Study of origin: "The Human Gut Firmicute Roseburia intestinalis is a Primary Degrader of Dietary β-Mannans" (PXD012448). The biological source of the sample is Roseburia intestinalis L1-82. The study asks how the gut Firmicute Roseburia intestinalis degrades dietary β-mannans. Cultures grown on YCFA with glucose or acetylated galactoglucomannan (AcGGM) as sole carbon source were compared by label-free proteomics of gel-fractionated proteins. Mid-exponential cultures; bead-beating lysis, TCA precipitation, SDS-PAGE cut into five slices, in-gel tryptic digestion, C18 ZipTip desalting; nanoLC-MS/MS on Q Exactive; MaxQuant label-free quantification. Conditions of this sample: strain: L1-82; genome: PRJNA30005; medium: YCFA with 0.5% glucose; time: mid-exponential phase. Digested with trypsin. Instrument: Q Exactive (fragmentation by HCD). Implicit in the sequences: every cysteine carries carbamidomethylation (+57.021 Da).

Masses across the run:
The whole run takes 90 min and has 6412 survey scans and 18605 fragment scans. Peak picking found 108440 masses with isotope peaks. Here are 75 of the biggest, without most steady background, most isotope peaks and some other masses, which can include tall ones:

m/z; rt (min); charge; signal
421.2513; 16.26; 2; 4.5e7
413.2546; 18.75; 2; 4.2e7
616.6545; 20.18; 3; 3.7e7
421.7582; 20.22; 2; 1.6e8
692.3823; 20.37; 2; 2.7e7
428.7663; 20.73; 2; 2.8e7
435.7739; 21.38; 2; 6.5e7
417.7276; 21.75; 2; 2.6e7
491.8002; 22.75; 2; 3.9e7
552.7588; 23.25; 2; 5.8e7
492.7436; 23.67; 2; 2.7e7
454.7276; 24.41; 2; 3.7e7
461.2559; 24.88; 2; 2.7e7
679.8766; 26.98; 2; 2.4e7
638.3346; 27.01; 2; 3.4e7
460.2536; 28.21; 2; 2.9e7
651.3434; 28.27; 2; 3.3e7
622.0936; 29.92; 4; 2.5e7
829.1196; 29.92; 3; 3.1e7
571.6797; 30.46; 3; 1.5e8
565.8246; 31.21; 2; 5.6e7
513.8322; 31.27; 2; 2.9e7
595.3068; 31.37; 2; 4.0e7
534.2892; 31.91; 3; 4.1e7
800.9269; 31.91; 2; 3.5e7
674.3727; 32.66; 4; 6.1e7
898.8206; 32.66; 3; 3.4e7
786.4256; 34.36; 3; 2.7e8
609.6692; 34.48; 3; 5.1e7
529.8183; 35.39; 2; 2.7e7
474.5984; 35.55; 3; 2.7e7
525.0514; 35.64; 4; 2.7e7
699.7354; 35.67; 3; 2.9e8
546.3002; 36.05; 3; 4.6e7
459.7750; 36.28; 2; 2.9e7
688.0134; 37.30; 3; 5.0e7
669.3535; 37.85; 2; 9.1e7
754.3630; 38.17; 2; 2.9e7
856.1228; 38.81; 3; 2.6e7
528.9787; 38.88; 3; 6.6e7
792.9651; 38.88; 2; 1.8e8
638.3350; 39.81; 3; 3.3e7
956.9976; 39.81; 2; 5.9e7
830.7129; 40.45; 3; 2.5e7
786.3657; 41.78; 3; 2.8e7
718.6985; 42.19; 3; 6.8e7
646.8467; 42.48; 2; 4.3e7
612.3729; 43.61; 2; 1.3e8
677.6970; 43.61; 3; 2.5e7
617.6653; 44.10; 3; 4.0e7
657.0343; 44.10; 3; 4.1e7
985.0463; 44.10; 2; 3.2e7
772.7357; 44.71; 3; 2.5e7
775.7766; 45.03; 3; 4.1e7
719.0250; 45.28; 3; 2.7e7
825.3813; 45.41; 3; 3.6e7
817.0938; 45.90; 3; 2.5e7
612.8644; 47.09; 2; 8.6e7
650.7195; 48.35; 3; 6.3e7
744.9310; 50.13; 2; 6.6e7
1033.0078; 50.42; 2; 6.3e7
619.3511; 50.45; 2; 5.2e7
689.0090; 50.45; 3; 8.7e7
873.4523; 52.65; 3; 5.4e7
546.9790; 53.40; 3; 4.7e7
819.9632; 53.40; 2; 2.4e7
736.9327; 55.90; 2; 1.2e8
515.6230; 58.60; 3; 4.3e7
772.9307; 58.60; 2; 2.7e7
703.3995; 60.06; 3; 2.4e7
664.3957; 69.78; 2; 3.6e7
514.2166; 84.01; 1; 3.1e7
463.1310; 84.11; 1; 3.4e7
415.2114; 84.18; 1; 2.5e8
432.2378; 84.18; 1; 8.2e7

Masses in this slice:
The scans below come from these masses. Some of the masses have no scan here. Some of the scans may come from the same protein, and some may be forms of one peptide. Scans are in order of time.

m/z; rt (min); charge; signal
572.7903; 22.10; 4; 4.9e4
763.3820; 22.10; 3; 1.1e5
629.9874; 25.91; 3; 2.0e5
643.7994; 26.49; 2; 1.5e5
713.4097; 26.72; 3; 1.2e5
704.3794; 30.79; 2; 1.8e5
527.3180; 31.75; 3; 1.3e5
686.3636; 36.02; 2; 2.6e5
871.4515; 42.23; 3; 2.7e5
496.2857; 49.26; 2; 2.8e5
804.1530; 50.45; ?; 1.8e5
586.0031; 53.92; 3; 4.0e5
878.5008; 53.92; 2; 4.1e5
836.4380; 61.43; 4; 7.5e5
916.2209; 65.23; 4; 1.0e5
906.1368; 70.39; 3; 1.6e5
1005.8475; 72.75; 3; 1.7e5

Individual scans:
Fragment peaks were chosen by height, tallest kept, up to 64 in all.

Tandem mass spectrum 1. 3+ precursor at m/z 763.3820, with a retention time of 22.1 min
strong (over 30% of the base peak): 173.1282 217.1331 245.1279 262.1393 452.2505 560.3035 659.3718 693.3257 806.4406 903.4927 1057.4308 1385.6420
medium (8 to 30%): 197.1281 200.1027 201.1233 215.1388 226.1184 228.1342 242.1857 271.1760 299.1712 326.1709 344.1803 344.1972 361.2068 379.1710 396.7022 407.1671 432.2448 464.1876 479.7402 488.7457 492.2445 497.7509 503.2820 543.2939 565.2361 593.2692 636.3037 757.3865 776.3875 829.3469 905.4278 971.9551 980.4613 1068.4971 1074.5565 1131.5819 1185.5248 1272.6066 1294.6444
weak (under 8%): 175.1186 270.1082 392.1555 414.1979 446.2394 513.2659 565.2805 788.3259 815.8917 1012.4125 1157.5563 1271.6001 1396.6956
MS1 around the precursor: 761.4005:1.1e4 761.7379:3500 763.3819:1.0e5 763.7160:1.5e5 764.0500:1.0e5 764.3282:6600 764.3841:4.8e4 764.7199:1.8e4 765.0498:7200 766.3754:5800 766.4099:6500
Possible peptides:
1) SLKPGDHGTTYGGNPFVGAAVDK - 99%
From: Acetylornithine aminotransferase (argD, C7GEH9)
Peak assignments: 173.1282 (a2) | 200.1027 (int(GAA)) | 201.1233 (b2) | 217.1331 (int(PF-CO)) | 228.1342 (int(VGA)) | 242.1857 (int(LK)) | 245.1279 (int(PF)) | 262.1393 (y2) | 270.1082 (int(PGD)) | 299.1712 (int(VGAA)) | 344.1803 (y3-NH3) | 344.1972 (int(PFV)) | 361.2068 (y3) | 392.1555 (int(YGGN)) | 396.7022 (b8^2+) | 407.1671 (int(PGDH)) | 432.2448 (y4) | 452.2505 (y9^2+) | 464.1876 (int(PGDHG)) | 488.7457 (b10-H2O^2+) | 497.7509 (b10^2+) | 503.2820 (y5) | 543.2939 (int(PFVGAA)) | 560.3035 (y6) | 565.2361 (int(PGDHGT)) | 636.3037 (b13^2+) | 659.3718 (y7) | 693.3257 (b14^2+) | 806.4406 (y8) | 903.4927 (y9) | 971.9551 (y20-NH3^2+) | 980.4613 (y20^2+) | 1074.5565 (y11) | 1131.5819 (y12) | 1157.5563 (b11) | 1271.6001 (b13) | 1294.6444 (y13) | 1385.6420 (b14)

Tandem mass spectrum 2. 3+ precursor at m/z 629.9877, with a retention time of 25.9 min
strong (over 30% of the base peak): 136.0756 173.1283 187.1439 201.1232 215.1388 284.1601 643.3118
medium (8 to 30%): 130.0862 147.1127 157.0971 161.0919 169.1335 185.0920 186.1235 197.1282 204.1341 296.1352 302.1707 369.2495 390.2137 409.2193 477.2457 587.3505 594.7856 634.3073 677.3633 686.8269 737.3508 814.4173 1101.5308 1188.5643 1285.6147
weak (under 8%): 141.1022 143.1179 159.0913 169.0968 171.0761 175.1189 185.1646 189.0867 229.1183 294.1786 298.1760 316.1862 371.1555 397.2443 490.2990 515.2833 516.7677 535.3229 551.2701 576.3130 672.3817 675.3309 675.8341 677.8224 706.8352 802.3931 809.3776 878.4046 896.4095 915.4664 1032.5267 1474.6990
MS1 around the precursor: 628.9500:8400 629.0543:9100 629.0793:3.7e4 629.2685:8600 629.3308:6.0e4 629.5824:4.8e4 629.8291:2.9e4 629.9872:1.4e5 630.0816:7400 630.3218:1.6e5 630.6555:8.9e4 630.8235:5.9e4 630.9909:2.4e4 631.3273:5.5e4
Possible peptides:
1) SLTITSPSGETHTVSWGK - 99%
From: P/Homo B domain-containing protein (ROSINTL182_09534, C7GHW3)
Peak assignments: 130.0862 (y1-NH3) | 147.1127 (y1) | 157.0971 (int(SP-CO)) | 159.0913 (imm. W) | 161.0919 (int(TS-CO)) | 171.0761 (int(TS-H2O)) | 173.1283 (a2) | 185.0920 (int(SP)) | 186.1235 (y2-H2O) | 187.1439 (int(LT-CO)) | 189.0867 (int(TS)) | 197.1282 (int(LT-H2O)) | 201.1232 (b2) | 204.1341 (y2) | 215.1388 (int(LT)) | 284.1601 (b3-H2O) | 298.1760 (int(TIT-H2O)) | 302.1707 (b3) | 316.1862 (int(TIT)) | 371.1555 (int(PSGE)) | 390.2137 (y3) | 397.2443 (b4-H2O) | 477.2457 (y4) | 551.2701 (y10^2+) | 576.3130 (y5) | 594.7856 (y11^2+) | 634.3073 (y12-H2O^2+) | 643.3118 (y12^2+) | 677.3633 (y6) | 677.8224 (y13-H2O^2+) | 686.8269 (y13^2+) | 737.3508 (y14^2+) | 814.4173 (y7) | 915.4664 (y8) | 1101.5308 (y10) | 1188.5643 (y11) | 1285.6147 (y12)

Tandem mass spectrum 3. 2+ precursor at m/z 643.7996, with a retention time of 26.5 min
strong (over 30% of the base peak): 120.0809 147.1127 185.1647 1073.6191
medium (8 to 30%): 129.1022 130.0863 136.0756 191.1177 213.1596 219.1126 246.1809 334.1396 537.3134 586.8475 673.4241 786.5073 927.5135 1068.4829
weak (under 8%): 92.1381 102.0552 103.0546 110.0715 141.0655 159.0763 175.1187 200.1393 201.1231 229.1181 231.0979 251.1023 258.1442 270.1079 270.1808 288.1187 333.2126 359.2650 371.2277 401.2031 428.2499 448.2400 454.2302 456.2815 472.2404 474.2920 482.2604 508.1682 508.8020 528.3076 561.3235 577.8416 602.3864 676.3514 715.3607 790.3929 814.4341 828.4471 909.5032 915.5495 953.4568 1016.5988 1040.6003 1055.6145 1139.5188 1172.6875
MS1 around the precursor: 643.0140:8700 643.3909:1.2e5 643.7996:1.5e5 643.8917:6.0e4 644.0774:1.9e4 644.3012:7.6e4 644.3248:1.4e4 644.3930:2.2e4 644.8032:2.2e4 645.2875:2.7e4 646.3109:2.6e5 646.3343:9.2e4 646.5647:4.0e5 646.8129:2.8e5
Possible peptides:
1) FADYNDLDSVK - 99%
From: Acetylornithine aminotransferase (argD, C7GEH9)
Peak assignments: 120.0809 (imm. F) | 129.1022 (y1-H2O) | 130.0863 (y1-NH3) | 136.0756 (imm. Y) | 147.1127 (y1) | 191.1177 (a2) | 201.1231 (int(DL-CO)) | 219.1126 (b2) | 229.1181 (int(DL)) | 246.1809 (y2) | 333.2126 (y3) | 334.1396 (b3) | 448.2400 (y4) | 508.1682 (int(DYND)) | 561.3235 (y5) | 676.3514 (y6) | 790.3929 (y7) | 953.4568 (y8) | 1068.4829 (y9) | 1139.5188 (y10)
Probable second peptide in the scan: IVGTELAKDIVK/2 at m/z 643.39, with 213.1596 (b2) | 270.1808 (b3) | 359.2650 (y3) | 371.2277 (b4) | 474.2920 (y4) | 602.3864 (y5) | 673.4241 (y6) | 786.5073 (y7) | 915.5495 (y8) | 927.5135 (b9) | 1016.5988 (y9) | 1040.6003 (b10) | 1073.6191 (y10) | 1172.6875 (y11)

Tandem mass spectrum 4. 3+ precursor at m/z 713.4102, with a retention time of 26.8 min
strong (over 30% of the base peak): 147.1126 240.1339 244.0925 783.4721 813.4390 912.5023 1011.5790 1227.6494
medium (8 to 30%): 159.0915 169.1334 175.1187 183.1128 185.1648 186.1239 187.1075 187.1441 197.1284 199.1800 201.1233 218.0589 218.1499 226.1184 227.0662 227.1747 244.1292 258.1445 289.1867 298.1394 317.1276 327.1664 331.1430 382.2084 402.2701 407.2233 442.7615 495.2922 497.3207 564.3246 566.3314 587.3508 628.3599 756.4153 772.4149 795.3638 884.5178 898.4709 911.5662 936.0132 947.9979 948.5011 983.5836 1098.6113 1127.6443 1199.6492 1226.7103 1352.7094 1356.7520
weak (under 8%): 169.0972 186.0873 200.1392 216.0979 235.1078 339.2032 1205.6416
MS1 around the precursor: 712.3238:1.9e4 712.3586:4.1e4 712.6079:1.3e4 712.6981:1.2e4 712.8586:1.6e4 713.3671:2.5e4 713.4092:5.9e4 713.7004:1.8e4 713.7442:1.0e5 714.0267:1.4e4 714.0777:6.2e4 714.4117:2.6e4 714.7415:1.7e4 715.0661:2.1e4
Possible peptides:
1) RGLGLMQGVVSEKPVGQIAAK - 99%
From: Acetylornithine aminotransferase (argD, C7GEH9)
Peak assignments: 147.1126 (y1) | 169.0972 (int(VS-H2O)) | 169.1334 (int(PV-CO)) | 186.0873 (int(QG)) | 187.1075 (int(VS)) | 197.1284 (int(PV)) | 200.1392 (y2-H2O) | 201.1233 (y2-NH3) | 218.1499 (y2) | 240.1339 (int(EK-H2O)) | 258.1445 (int(EK)) | 289.1867 (y3) | 317.1276 (int(MQG)) | 382.2084 (int(PVGQ)) | 402.2701 (y4) | 407.2233 (b8^2+) | 495.2922 (int(PVGQI)) | 497.3207 (b5) | 564.3246 (y11^2+) | 566.3314 (int(PVGQIA)) | 587.3508 (y6) | 628.3599 (b6) | 756.4153 (b7) | 783.4721 (y8) | 813.4390 (b8) | 884.5178 (a9) | 911.5662 (y9) | 912.5023 (b9) | 983.5836 (a10) | 1011.5790 (b10) | 1098.6113 (b11) | 1127.6443 (y11) | 1199.6492 (a12) | 1226.7103 (y12) | 1227.6494 (b12)

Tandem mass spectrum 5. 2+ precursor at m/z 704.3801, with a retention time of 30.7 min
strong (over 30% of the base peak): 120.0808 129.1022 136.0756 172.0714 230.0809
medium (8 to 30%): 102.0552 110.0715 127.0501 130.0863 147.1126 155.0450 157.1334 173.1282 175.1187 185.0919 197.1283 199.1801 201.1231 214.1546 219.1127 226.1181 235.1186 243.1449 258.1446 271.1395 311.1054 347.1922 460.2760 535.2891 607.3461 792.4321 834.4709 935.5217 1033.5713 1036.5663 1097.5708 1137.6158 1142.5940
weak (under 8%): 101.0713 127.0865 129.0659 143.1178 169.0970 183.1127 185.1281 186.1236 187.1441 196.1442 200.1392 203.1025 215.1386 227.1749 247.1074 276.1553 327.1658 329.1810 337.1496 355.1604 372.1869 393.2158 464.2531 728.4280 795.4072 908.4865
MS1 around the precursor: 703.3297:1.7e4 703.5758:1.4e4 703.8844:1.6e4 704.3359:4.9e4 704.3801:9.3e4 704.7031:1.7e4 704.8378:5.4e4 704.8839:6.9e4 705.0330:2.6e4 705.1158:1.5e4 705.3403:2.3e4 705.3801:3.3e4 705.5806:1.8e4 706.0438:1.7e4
Possible peptides:
1) GNVTTTNLFIAEK - 99%
From: P/Homo B domain-containing protein (ROSINTL182_09534, C7GHW3)
Peak assignments: 102.0552 (imm. E) | 120.0808 (imm. F) | 129.1022 (y1-H2O) | 130.0863 (y1-NH3) | 147.1126 (y1) | 155.0450 (b2-NH3) | 157.1334 (int(IA-CO)) | 172.0714 (b2) | 173.1282 (int(VT-CO)) | 183.1127 (int(VT-H2O)) | 185.0919 (int(TT-H2O)) | 185.1281 (int(IA)) | 201.1231 (int(VT)) | 203.1025 (int(TT)) | 243.1449 (a3) | 258.1446 (y2-H2O) | 271.1395 (b3) | 276.1553 (y2) | 329.1810 (y3-H2O) | 347.1922 (y3) | 355.1604 (b4-NH3) | 372.1869 (b4) | 460.2760 (y4) | 607.3461 (y5) | 834.4709 (y7) | 935.5217 (y8) | 1036.5663 (y9) | 1137.6158 (y10)

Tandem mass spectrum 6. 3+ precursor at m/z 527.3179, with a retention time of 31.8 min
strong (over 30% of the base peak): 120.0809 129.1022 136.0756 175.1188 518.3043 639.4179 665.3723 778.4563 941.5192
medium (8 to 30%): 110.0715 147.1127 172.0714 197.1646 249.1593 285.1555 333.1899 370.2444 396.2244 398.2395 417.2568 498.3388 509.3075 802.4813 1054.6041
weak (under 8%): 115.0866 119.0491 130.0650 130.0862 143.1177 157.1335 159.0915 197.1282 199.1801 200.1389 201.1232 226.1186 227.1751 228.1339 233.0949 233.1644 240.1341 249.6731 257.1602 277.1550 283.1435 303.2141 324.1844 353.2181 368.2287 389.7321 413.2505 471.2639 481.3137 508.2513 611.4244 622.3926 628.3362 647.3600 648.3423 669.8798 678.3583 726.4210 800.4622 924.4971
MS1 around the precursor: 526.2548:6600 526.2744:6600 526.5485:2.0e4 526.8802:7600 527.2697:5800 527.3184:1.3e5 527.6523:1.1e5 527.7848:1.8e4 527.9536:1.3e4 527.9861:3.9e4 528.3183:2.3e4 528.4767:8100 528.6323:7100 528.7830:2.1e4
Possible peptides:
1) KIGNIIYLFTNKR - 99%
From: Beta propeller domain protein (ROSINTL182_07052, C7GAX1)
Peak assignments: 120.0809 (imm. F) | 136.0756 (imm. Y) | 172.0714 (int(GN)) | 175.1188 (y1) | 199.1801 (int(II-CO)) | 200.1389 (int(NI-CO)) | 227.1751 (int(II)) | 228.1339 (int(NI)) | 249.1593 (int(IY-CO)) | 277.1550 (int(IY)) | 285.1555 (int(IGN)) | 303.2141 (y2) | 324.1844 (y5-H2O^2+) | 333.1899 (y5^2+) | 389.7321 (y6^2+) | 396.2244 (b4-NH3) | 398.2395 (int(IGNI)) | 413.2505 (b4) | 417.2568 (y3) | 471.2639 (y7^2+) | 509.3075 (b5-NH3) | 518.3043 (y4) | 611.4244 (a6) | 622.3926 (b6-NH3) | 639.4179 (b6) | 647.3600 (y5-H2O) | 648.3423 (y5-NH3) | 665.3723 (y5) | 669.8798 (y11^2+) | 726.4210 (y12^2+) | 778.4563 (y6) | 802.4813 (b7) | 924.4971 (y7-NH3) | 941.5192 (y7) | 1054.6041 (y8)

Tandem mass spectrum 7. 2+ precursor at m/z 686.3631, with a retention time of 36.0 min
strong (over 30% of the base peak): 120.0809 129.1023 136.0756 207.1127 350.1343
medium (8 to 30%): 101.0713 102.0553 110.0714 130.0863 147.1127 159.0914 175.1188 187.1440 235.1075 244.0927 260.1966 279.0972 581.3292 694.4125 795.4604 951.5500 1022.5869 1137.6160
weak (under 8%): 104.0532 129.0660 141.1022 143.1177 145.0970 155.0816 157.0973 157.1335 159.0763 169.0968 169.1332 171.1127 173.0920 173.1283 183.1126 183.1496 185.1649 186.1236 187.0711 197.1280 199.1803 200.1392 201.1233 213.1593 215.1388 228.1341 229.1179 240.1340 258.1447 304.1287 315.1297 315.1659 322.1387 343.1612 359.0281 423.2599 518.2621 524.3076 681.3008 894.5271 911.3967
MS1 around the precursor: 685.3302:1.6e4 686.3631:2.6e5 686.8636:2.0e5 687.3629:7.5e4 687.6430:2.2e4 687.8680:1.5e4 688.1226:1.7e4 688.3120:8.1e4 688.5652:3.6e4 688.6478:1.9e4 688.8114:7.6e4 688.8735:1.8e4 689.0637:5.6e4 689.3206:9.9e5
Possible peptides:
1) AYDAGVTIGTYLK - 99%
From: beta-N-acetylhexosaminidase (nagZ, C7G6M3)
Peak assignments: 101.0713 (int(AG-CO)) | 129.0660 (int(AG)) | 129.1023 (y1-H2O) | 130.0863 (y1-NH3) | 136.0756 (imm. Y) | 143.1177 (int(IG-CO)) | 147.1127 (y1) | 157.0973 (int(GV)) | 159.0763 (int(GT)) | 171.1127 (int(IG)) | 173.1283 (int(VT-CO)) | 183.1126 (int(VT-H2O)) | 187.0711 (int(DA)) | 187.1440 (int(TI-CO)) | 197.1280 (int(TI-H2O)) | 201.1233 (int(VT)) | 207.1127 (a2) | 215.1388 (int(TI)) | 228.1341 (int(AGV)) | 235.1075 (b2) | 240.1340 (int(GVT-H2O)) | 244.0927 (int(DAG)) | 258.1447 (int(GVT)) | 260.1966 (y2) | 279.0972 (int(YD)) | 322.1387 (a3) | 343.1612 (int(DAGV)) | 350.1343 (b3) | 423.2599 (y3) | 524.3076 (y4) | 581.3292 (y5) | 694.4125 (y6) | 795.4604 (y7) | 894.5271 (y8) | 951.5500 (y9) | 1022.5869 (y10) | 1137.6160 (y11)

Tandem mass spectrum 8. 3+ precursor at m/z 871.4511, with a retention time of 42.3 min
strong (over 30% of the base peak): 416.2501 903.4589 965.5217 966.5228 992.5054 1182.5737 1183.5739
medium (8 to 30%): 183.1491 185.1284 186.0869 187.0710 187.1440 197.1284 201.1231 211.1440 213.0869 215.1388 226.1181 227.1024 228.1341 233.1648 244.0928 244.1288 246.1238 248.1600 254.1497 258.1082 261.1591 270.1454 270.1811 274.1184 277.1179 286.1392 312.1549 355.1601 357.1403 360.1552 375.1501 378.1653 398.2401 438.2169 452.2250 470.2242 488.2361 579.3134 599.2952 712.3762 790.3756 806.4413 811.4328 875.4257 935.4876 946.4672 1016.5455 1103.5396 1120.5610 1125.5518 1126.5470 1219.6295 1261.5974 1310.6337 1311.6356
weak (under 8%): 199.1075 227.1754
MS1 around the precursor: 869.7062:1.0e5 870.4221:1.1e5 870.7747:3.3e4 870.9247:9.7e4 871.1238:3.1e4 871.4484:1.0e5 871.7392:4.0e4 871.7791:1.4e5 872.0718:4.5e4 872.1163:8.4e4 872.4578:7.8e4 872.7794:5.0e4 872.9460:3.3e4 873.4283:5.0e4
Possible peptides:
1) ITDKTCAILFETVQGEGGIYPATK - 99%
From: Acetylornithine aminotransferase (argD, C7GEH9)
Peak assignments: 187.1440 (a2) | 197.1284 (b2-H2O) | 215.1388 (b2) | 228.1341 (int(GGI)) | 244.0928 (int(GEG)) | 248.1600 (y2) | 270.1454 (int(PAT)) | 312.1549 (b3-H2O) | 360.1552 (int(FET-H2O)) | 378.1653 (int(FET)) | 398.2401 (y4-H2O) | 416.2501 (y4) | 579.3134 (y5) | 790.3756 (b7) | 806.4413 (y8) | 903.4589 (b8) | 935.4876 (y9) | 992.5054 (y10) | 1016.5455 (b9) | 1103.5396 (y11-NH3) | 1120.5610 (y11) | 1219.6295 (y12)

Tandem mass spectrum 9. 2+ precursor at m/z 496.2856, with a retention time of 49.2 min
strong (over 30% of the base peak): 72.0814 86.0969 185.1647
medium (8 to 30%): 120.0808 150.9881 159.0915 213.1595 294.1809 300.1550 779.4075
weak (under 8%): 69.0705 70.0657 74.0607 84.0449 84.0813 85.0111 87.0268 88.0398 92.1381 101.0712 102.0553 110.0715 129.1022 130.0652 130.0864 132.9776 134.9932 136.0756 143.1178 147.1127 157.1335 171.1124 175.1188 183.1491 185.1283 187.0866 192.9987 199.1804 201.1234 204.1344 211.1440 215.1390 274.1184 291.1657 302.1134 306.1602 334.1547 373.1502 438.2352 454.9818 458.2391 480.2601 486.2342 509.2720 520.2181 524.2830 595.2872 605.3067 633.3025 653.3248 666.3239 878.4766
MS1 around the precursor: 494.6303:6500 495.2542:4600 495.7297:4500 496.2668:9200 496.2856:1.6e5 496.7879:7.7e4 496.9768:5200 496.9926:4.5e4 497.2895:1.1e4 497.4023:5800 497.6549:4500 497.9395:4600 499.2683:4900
Possible peptides:
1) LVLADWFK - 99%
From: Carbon starvation protein CstA (ROSINTL182_07515, C7GC80)
Peak assignments: 72.0814 (imm. V) | 84.0813 (imm. K-NH3) | 86.0969 (imm. L/I) | 88.0398 (imm. D) | 120.0808 (imm. F) | 129.1022 (y1-H2O) | 130.0864 (y1-NH3) | 147.1127 (y1) | 157.1335 (int(LA-CO)) | 159.0915 (imm. W) | 185.1283 (int(LA)) | 185.1647 (a2) | 213.1595 (b2) | 274.1184 (int(DW-CO)) | 294.1809 (y2) | 300.1550 (int(LAD)) | 302.1134 (int(DW)) | 306.1602 (int(WF-CO)) | 334.1547 (int(WF)) | 373.1502 (int(ADW)) | 480.2601 (y3) | 486.2342 (int(LADW)) | 520.2181 (int(ADWF)) | 595.2872 (y4) | 666.3239 (y5) | 779.4075 (y6) | 878.4766 (y7)

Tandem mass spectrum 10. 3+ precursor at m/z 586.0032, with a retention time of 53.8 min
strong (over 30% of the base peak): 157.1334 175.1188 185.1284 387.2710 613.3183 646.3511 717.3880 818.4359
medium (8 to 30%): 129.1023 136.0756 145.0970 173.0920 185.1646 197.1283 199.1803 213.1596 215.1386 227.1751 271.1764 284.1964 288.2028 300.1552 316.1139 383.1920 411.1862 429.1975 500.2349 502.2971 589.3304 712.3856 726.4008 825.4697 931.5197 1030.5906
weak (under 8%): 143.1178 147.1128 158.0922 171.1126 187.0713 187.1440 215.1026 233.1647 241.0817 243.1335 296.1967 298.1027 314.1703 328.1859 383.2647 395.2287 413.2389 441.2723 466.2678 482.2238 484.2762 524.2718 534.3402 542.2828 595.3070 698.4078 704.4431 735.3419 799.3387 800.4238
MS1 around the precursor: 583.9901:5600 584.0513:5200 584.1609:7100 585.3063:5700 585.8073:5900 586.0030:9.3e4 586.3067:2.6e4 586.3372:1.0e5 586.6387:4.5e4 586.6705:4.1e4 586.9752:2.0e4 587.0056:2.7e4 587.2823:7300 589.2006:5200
Possible peptides:
1) ALEEGLIVITAGSDVLR - 99%
From: Acetylornithine aminotransferase (argD, C7GEH9)
Peak assignments: 143.1178 (int(GL-CO)) | 145.0970 (int(TA-CO)) | 157.1334 (a2) | 158.0922 (y1-NH3) | 171.1126 (int(GL)) | 173.0920 (int(TA)) | 175.1188 (y1) | 185.1284 (b2) | 185.1646 (int(IV-CO)) | 187.0713 (int(EG)) | 187.1440 (int(IT-CO)) | 197.1283 (int(IT-H2O)) | 199.1803 (int(LI-CO)) | 213.1596 (int(IV)) | 215.1026 (int(DV)) | 215.1386 (int(IT)) | 227.1751 (int(LI)) | 243.1335 (int(LE)) | 271.1764 (y2-NH3) | 284.1964 (int(GLI)) | 288.2028 (y2) | 298.1027 (int(EEG-H2O)) | 300.1552 (int(EGL)) | 314.1703 (b3) | 316.1139 (int(EEG)) | 328.1859 (int(DVL)) | 383.2647 (int(GLIV)) | 387.2710 (y3) | 413.2389 (int(EGLI)) | 429.1975 (int(LEEG)) | 466.2678 (y9^2+) | 482.2238 (b5-H2O) | 500.2349 (b5) | 502.2971 (y4) | 589.3304 (y5) | 595.3070 (b6-H2O) | 613.3183 (b6) | 646.3511 (y6) | 698.4078 (a7) | 717.3880 (y7) | 726.4008 (b7) | 800.4238 (y8-H2O) | 818.4359 (y8) | 825.4697 (b8) | 931.5197 (y9) | 1030.5906 (y10)

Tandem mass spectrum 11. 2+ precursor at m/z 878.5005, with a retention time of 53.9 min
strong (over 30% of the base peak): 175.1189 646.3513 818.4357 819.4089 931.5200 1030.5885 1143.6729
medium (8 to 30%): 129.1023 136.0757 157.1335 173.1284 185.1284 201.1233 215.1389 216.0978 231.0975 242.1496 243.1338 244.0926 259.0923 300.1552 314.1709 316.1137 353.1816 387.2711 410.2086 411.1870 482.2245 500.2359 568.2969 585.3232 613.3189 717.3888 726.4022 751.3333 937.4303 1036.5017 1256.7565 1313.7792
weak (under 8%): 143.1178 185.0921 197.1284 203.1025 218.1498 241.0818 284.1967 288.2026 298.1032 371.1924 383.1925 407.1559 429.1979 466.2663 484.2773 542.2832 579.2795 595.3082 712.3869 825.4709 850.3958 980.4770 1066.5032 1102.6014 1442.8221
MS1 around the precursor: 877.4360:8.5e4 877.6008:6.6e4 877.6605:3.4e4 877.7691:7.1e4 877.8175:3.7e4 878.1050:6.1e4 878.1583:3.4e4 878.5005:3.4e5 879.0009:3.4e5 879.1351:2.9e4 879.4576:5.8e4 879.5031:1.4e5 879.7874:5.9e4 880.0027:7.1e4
Same neutral mass as scan 10, in a different charge state and at about the same time. The peaks in common include scan 10's y2, y3, y6, y7, y8, y9, y9^2+ and y10.
Possible peptides:
1) ALEEGLIVITAGSDVLR - 99%
From: Acetylornithine aminotransferase (argD, C7GEH9)
Peak assignments: 157.1335 (a2) | 175.1189 (y1) | 185.1284 (b2) | 197.1284 (int(IT-H2O)) | 215.1389 (int(IT)) | 216.0978 (int(AGS)) | 231.0975 (int(EE-CO)) | 241.0818 (int(EE-H2O)) | 243.1338 (int(LE)) | 259.0923 (int(EE)) | 284.1967 (int(GLI)) | 288.2026 (y2) | 298.1032 (int(EEG-H2O)) | 300.1552 (int(EGL)) | 314.1709 (b3) | 316.1137 (int(EEG)) | 387.2711 (y3) | 429.1979 (int(LEEG)) | 466.2663 (y9^2+) | 482.2245 (b5-H2O) | 500.2359 (b5) | 585.3232 (a6) | 595.3082 (b6-H2O) | 613.3189 (b6) | 646.3513 (y6) | 717.3888 (y7) | 726.4022 (b7) | 818.4357 (y8) | 825.4709 (b8) | 931.5200 (y9) | 1030.5885 (y10) | 1143.6729 (y11) | 1256.7565 (y12) | 1313.7792 (y13) | 1442.8221 (y14)

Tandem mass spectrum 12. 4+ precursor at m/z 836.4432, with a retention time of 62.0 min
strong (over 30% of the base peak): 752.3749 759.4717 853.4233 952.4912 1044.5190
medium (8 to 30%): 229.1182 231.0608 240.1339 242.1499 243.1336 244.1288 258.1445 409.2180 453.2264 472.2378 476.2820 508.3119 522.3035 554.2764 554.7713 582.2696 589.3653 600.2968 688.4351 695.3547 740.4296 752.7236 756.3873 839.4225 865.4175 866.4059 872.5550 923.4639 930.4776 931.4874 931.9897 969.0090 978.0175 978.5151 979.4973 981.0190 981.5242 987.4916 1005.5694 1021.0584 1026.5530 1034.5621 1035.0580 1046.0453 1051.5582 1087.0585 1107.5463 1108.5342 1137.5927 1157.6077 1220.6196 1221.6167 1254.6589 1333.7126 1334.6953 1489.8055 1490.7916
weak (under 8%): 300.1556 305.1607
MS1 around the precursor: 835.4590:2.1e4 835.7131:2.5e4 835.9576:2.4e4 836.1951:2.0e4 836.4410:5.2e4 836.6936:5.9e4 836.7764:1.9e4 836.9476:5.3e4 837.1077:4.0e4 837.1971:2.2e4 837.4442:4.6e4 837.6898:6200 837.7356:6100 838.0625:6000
Possible peptides: unassigned

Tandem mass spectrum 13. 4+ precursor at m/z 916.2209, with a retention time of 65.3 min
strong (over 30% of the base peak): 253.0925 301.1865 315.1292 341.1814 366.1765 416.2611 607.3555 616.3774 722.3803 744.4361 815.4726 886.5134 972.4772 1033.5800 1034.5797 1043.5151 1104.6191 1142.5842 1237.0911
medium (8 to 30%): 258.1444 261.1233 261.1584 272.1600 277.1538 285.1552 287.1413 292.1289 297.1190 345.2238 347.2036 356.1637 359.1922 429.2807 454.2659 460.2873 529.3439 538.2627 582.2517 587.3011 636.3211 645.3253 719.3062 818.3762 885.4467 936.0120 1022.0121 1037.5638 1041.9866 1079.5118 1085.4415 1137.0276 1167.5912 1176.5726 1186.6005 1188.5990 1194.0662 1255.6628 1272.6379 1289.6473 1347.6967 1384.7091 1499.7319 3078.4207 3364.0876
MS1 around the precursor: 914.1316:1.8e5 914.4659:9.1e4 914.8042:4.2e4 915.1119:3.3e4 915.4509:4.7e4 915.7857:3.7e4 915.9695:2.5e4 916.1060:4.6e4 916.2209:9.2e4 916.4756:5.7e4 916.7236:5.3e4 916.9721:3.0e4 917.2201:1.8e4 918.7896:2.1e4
Possible peptides:
1) DHITDHVKEITPYLEEKLDELVASYDFLTAR with an M+1 precursor - 99%
From: Acetylornithine aminotransferase (argD, C7GEH9)
Peak assignments: 253.0925 (b2) | 258.1444 (int(VAS)) | 347.2036 (y3) | 366.1765 (b3) | 460.2873 (y4) | 538.2627 (b9^2+) | 582.2517 (b5) | 607.3555 (y5) | 636.3211 (b11-H2O^2+) | 645.3253 (b11^2+) | 719.3062 (b6) | 722.3803 (y6) | 818.3762 (b7) | 885.4467 (y7) | 972.4772 (y8) | 1043.5151 (y9) | 1142.5842 (y10) | 1186.6005 (y20^2+) | 1188.5990 (b10) | 1255.6628 (y11) | 1289.6473 (b11) | 1384.7091 (y12) | 1499.7319 (y13)

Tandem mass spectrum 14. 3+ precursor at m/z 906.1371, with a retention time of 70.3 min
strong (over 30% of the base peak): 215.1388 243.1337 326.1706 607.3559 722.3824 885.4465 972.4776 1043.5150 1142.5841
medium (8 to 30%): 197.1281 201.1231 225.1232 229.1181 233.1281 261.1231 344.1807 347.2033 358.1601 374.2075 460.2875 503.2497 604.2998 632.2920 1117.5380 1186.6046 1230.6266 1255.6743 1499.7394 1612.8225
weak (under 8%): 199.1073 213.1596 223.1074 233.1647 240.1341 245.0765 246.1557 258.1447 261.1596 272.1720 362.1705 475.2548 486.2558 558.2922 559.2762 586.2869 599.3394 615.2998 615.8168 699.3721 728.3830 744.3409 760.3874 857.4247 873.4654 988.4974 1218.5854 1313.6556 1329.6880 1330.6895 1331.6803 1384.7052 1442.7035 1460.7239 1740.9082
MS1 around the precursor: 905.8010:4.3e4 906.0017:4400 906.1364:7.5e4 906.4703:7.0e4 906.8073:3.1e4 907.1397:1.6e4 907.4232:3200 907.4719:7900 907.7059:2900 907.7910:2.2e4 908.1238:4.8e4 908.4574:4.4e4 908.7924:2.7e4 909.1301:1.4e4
Possible peptides:
1) EITPYLEEKLDELVASYDFLTAR with an M+1 precursor - 99%
From: Acetylornithine aminotransferase (argD, C7GEH9)
Peak assignments: 199.1073 (int(TP)) | 201.1231 (int(LD-CO)) | 213.1596 (int(LV)) | 215.1388 (a2) | 225.1232 (b2-H2O) | 229.1181 (int(LD)) | 233.1281 (int(PY-CO)) | 233.1647 (int(FL-CO)) | 240.1341 (int(EK-H2O)) | 243.1337 (b2) | 245.0765 (int(DE)) | 246.1557 (y2) | 258.1447 (int(EK)) | 261.1231 (int(PY)) | 261.1596 (int(FL)) | 326.1706 (b3-H2O) | 344.1807 (b3) | 347.2033 (y3) | 358.1601 (int(LDE)) | 362.1705 (int(TPY)) | 374.2075 (int(PYL)) | 460.2875 (y4) | 475.2548 (int(ITPY)) | 486.2558 (int(EKLD)) | 503.2497 (int(PYLE)) | 586.2869 (b5-H2O) | 604.2998 (b5) | 607.3559 (y5) | 632.2920 (int(PYLEE)) | 699.3721 (b6-H2O) | 722.3824 (y6) | 760.3874 (int(PYLEEK)) | 885.4465 (y7) | 972.4776 (y8) | 988.4974 (b17-H2O^2+) | 1043.5150 (y9) | 1142.5841 (y10) | 1186.6046 (y20^2+) | 1255.6743 (y11) | 1313.6556 (b11-H2O) | 1331.6803 (b11) | 1384.7052 (y12) | 1442.7035 (b12-H2O) | 1460.7239 (b12) | 1499.7394 (y13) | 1612.8225 (y14) | 1740.9082 (y15)

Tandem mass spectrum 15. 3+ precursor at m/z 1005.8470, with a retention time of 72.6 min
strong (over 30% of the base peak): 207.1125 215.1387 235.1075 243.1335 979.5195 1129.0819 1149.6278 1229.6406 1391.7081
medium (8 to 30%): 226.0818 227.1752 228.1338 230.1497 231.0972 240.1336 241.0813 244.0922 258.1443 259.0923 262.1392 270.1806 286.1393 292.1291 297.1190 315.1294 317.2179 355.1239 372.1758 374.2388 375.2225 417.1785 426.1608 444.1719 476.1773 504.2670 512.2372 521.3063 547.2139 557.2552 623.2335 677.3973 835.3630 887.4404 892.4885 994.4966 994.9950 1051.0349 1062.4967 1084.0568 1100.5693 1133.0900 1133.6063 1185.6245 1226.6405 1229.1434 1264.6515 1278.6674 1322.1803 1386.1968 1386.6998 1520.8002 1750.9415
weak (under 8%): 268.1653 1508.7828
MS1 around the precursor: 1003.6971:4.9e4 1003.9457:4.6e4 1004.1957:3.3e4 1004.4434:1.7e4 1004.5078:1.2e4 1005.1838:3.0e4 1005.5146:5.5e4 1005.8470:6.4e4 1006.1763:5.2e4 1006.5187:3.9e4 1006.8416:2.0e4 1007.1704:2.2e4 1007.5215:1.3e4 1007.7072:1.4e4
Possible peptides:
1) SFGSDASVVADMVTKELEGLSSQGVFGAVK - 90%
From: beta-N-acetylhexosaminidase (nagZ, C7G6M3)
Peak assignments: 207.1125 (a2) | 228.1338 (int(GAV)) | 235.1075 (b2) | 240.1336 (int(ASV-H2O)) | 258.1443 (int(ASV)) | 270.1806 (int(VVA)) | 286.1393 (int(VAD)) | 292.1291 (b3) | 317.2179 (y3) | 372.1758 (int(ELE)) | 374.2388 (y4) | 417.1785 (int(VADM)) | 476.1773 (b5-H2O) | 521.3063 (y5) | 547.2139 (b6-H2O) | 677.3973 (y7) | 892.4885 (y9) | 979.5195 (y10) | 1133.0900 (y22^2+) | 1149.6278 (y12) | 1278.6674 (y13) | 1520.8002 (y15)

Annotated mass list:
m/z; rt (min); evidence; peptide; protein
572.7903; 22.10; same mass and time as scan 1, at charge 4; SLKPGDHGTTYGGNPFVGAAVDK; argD
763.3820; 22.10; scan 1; SLKPGDHGTTYGGNPFVGAAVDK; argD
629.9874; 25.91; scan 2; SLTITSPSGETHTVSWGK; P/Homo B domain-containing protein (C7GHW3)
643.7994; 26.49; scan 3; FADYNDLDSVK; argD
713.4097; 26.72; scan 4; RGLGLMQGVVSEKPVGQIAAK; argD
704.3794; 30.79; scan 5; GNVTTTNLFIAEK; P/Homo B domain-containing protein (C7GHW3)
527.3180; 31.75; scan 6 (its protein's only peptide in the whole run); KIGNIIYLFTNKR; Beta propeller domain protein (C7GAX1) (rests on one peptide)
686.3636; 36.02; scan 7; AYDAGVTIGTYLK; nagZ
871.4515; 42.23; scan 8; ITDKTCAILFETVQGEGGIYPATK; argD
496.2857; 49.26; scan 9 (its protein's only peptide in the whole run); LVLADWFK; Carbon starvation protein CstA (C7GC80) (rests on one peptide)
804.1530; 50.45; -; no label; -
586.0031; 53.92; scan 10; ALEEGLIVITAGSDVLR; argD
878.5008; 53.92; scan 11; ALEEGLIVITAGSDVLR; argD
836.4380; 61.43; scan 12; no label; -
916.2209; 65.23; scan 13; DHITDHVKEITPYLEEKLDELVASYDFLTAR with an M+1 precursor; argD
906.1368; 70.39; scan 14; EITPYLEEKLDELVASYDFLTAR with an M+1 precursor; argD
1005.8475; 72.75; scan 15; SFGSDASVVADMVTKELEGLSSQGVFGAVK; nagZ

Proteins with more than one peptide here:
- Scans 1, 3, 4, 8, 10, 11, 13 and 14: 7 peptides of Acetylornithine aminotransferase (argD, C7GEH9). These scans cover residues 167-177, 180-203, 273-295 and 303-371 of its 397 residues.
- Scans 2 and 5: 2 peptides of P/Homo B domain-containing protein (ROSINTL182_09534, C7GHW3). These scans cover residues 112-142 of its 184 residues.
- Scans 7 and 15: 2 peptides of beta-N-acetylhexosaminidase (nagZ, C7G6M3). These scans cover residues 206-218 and 245-274 of its 430 residues.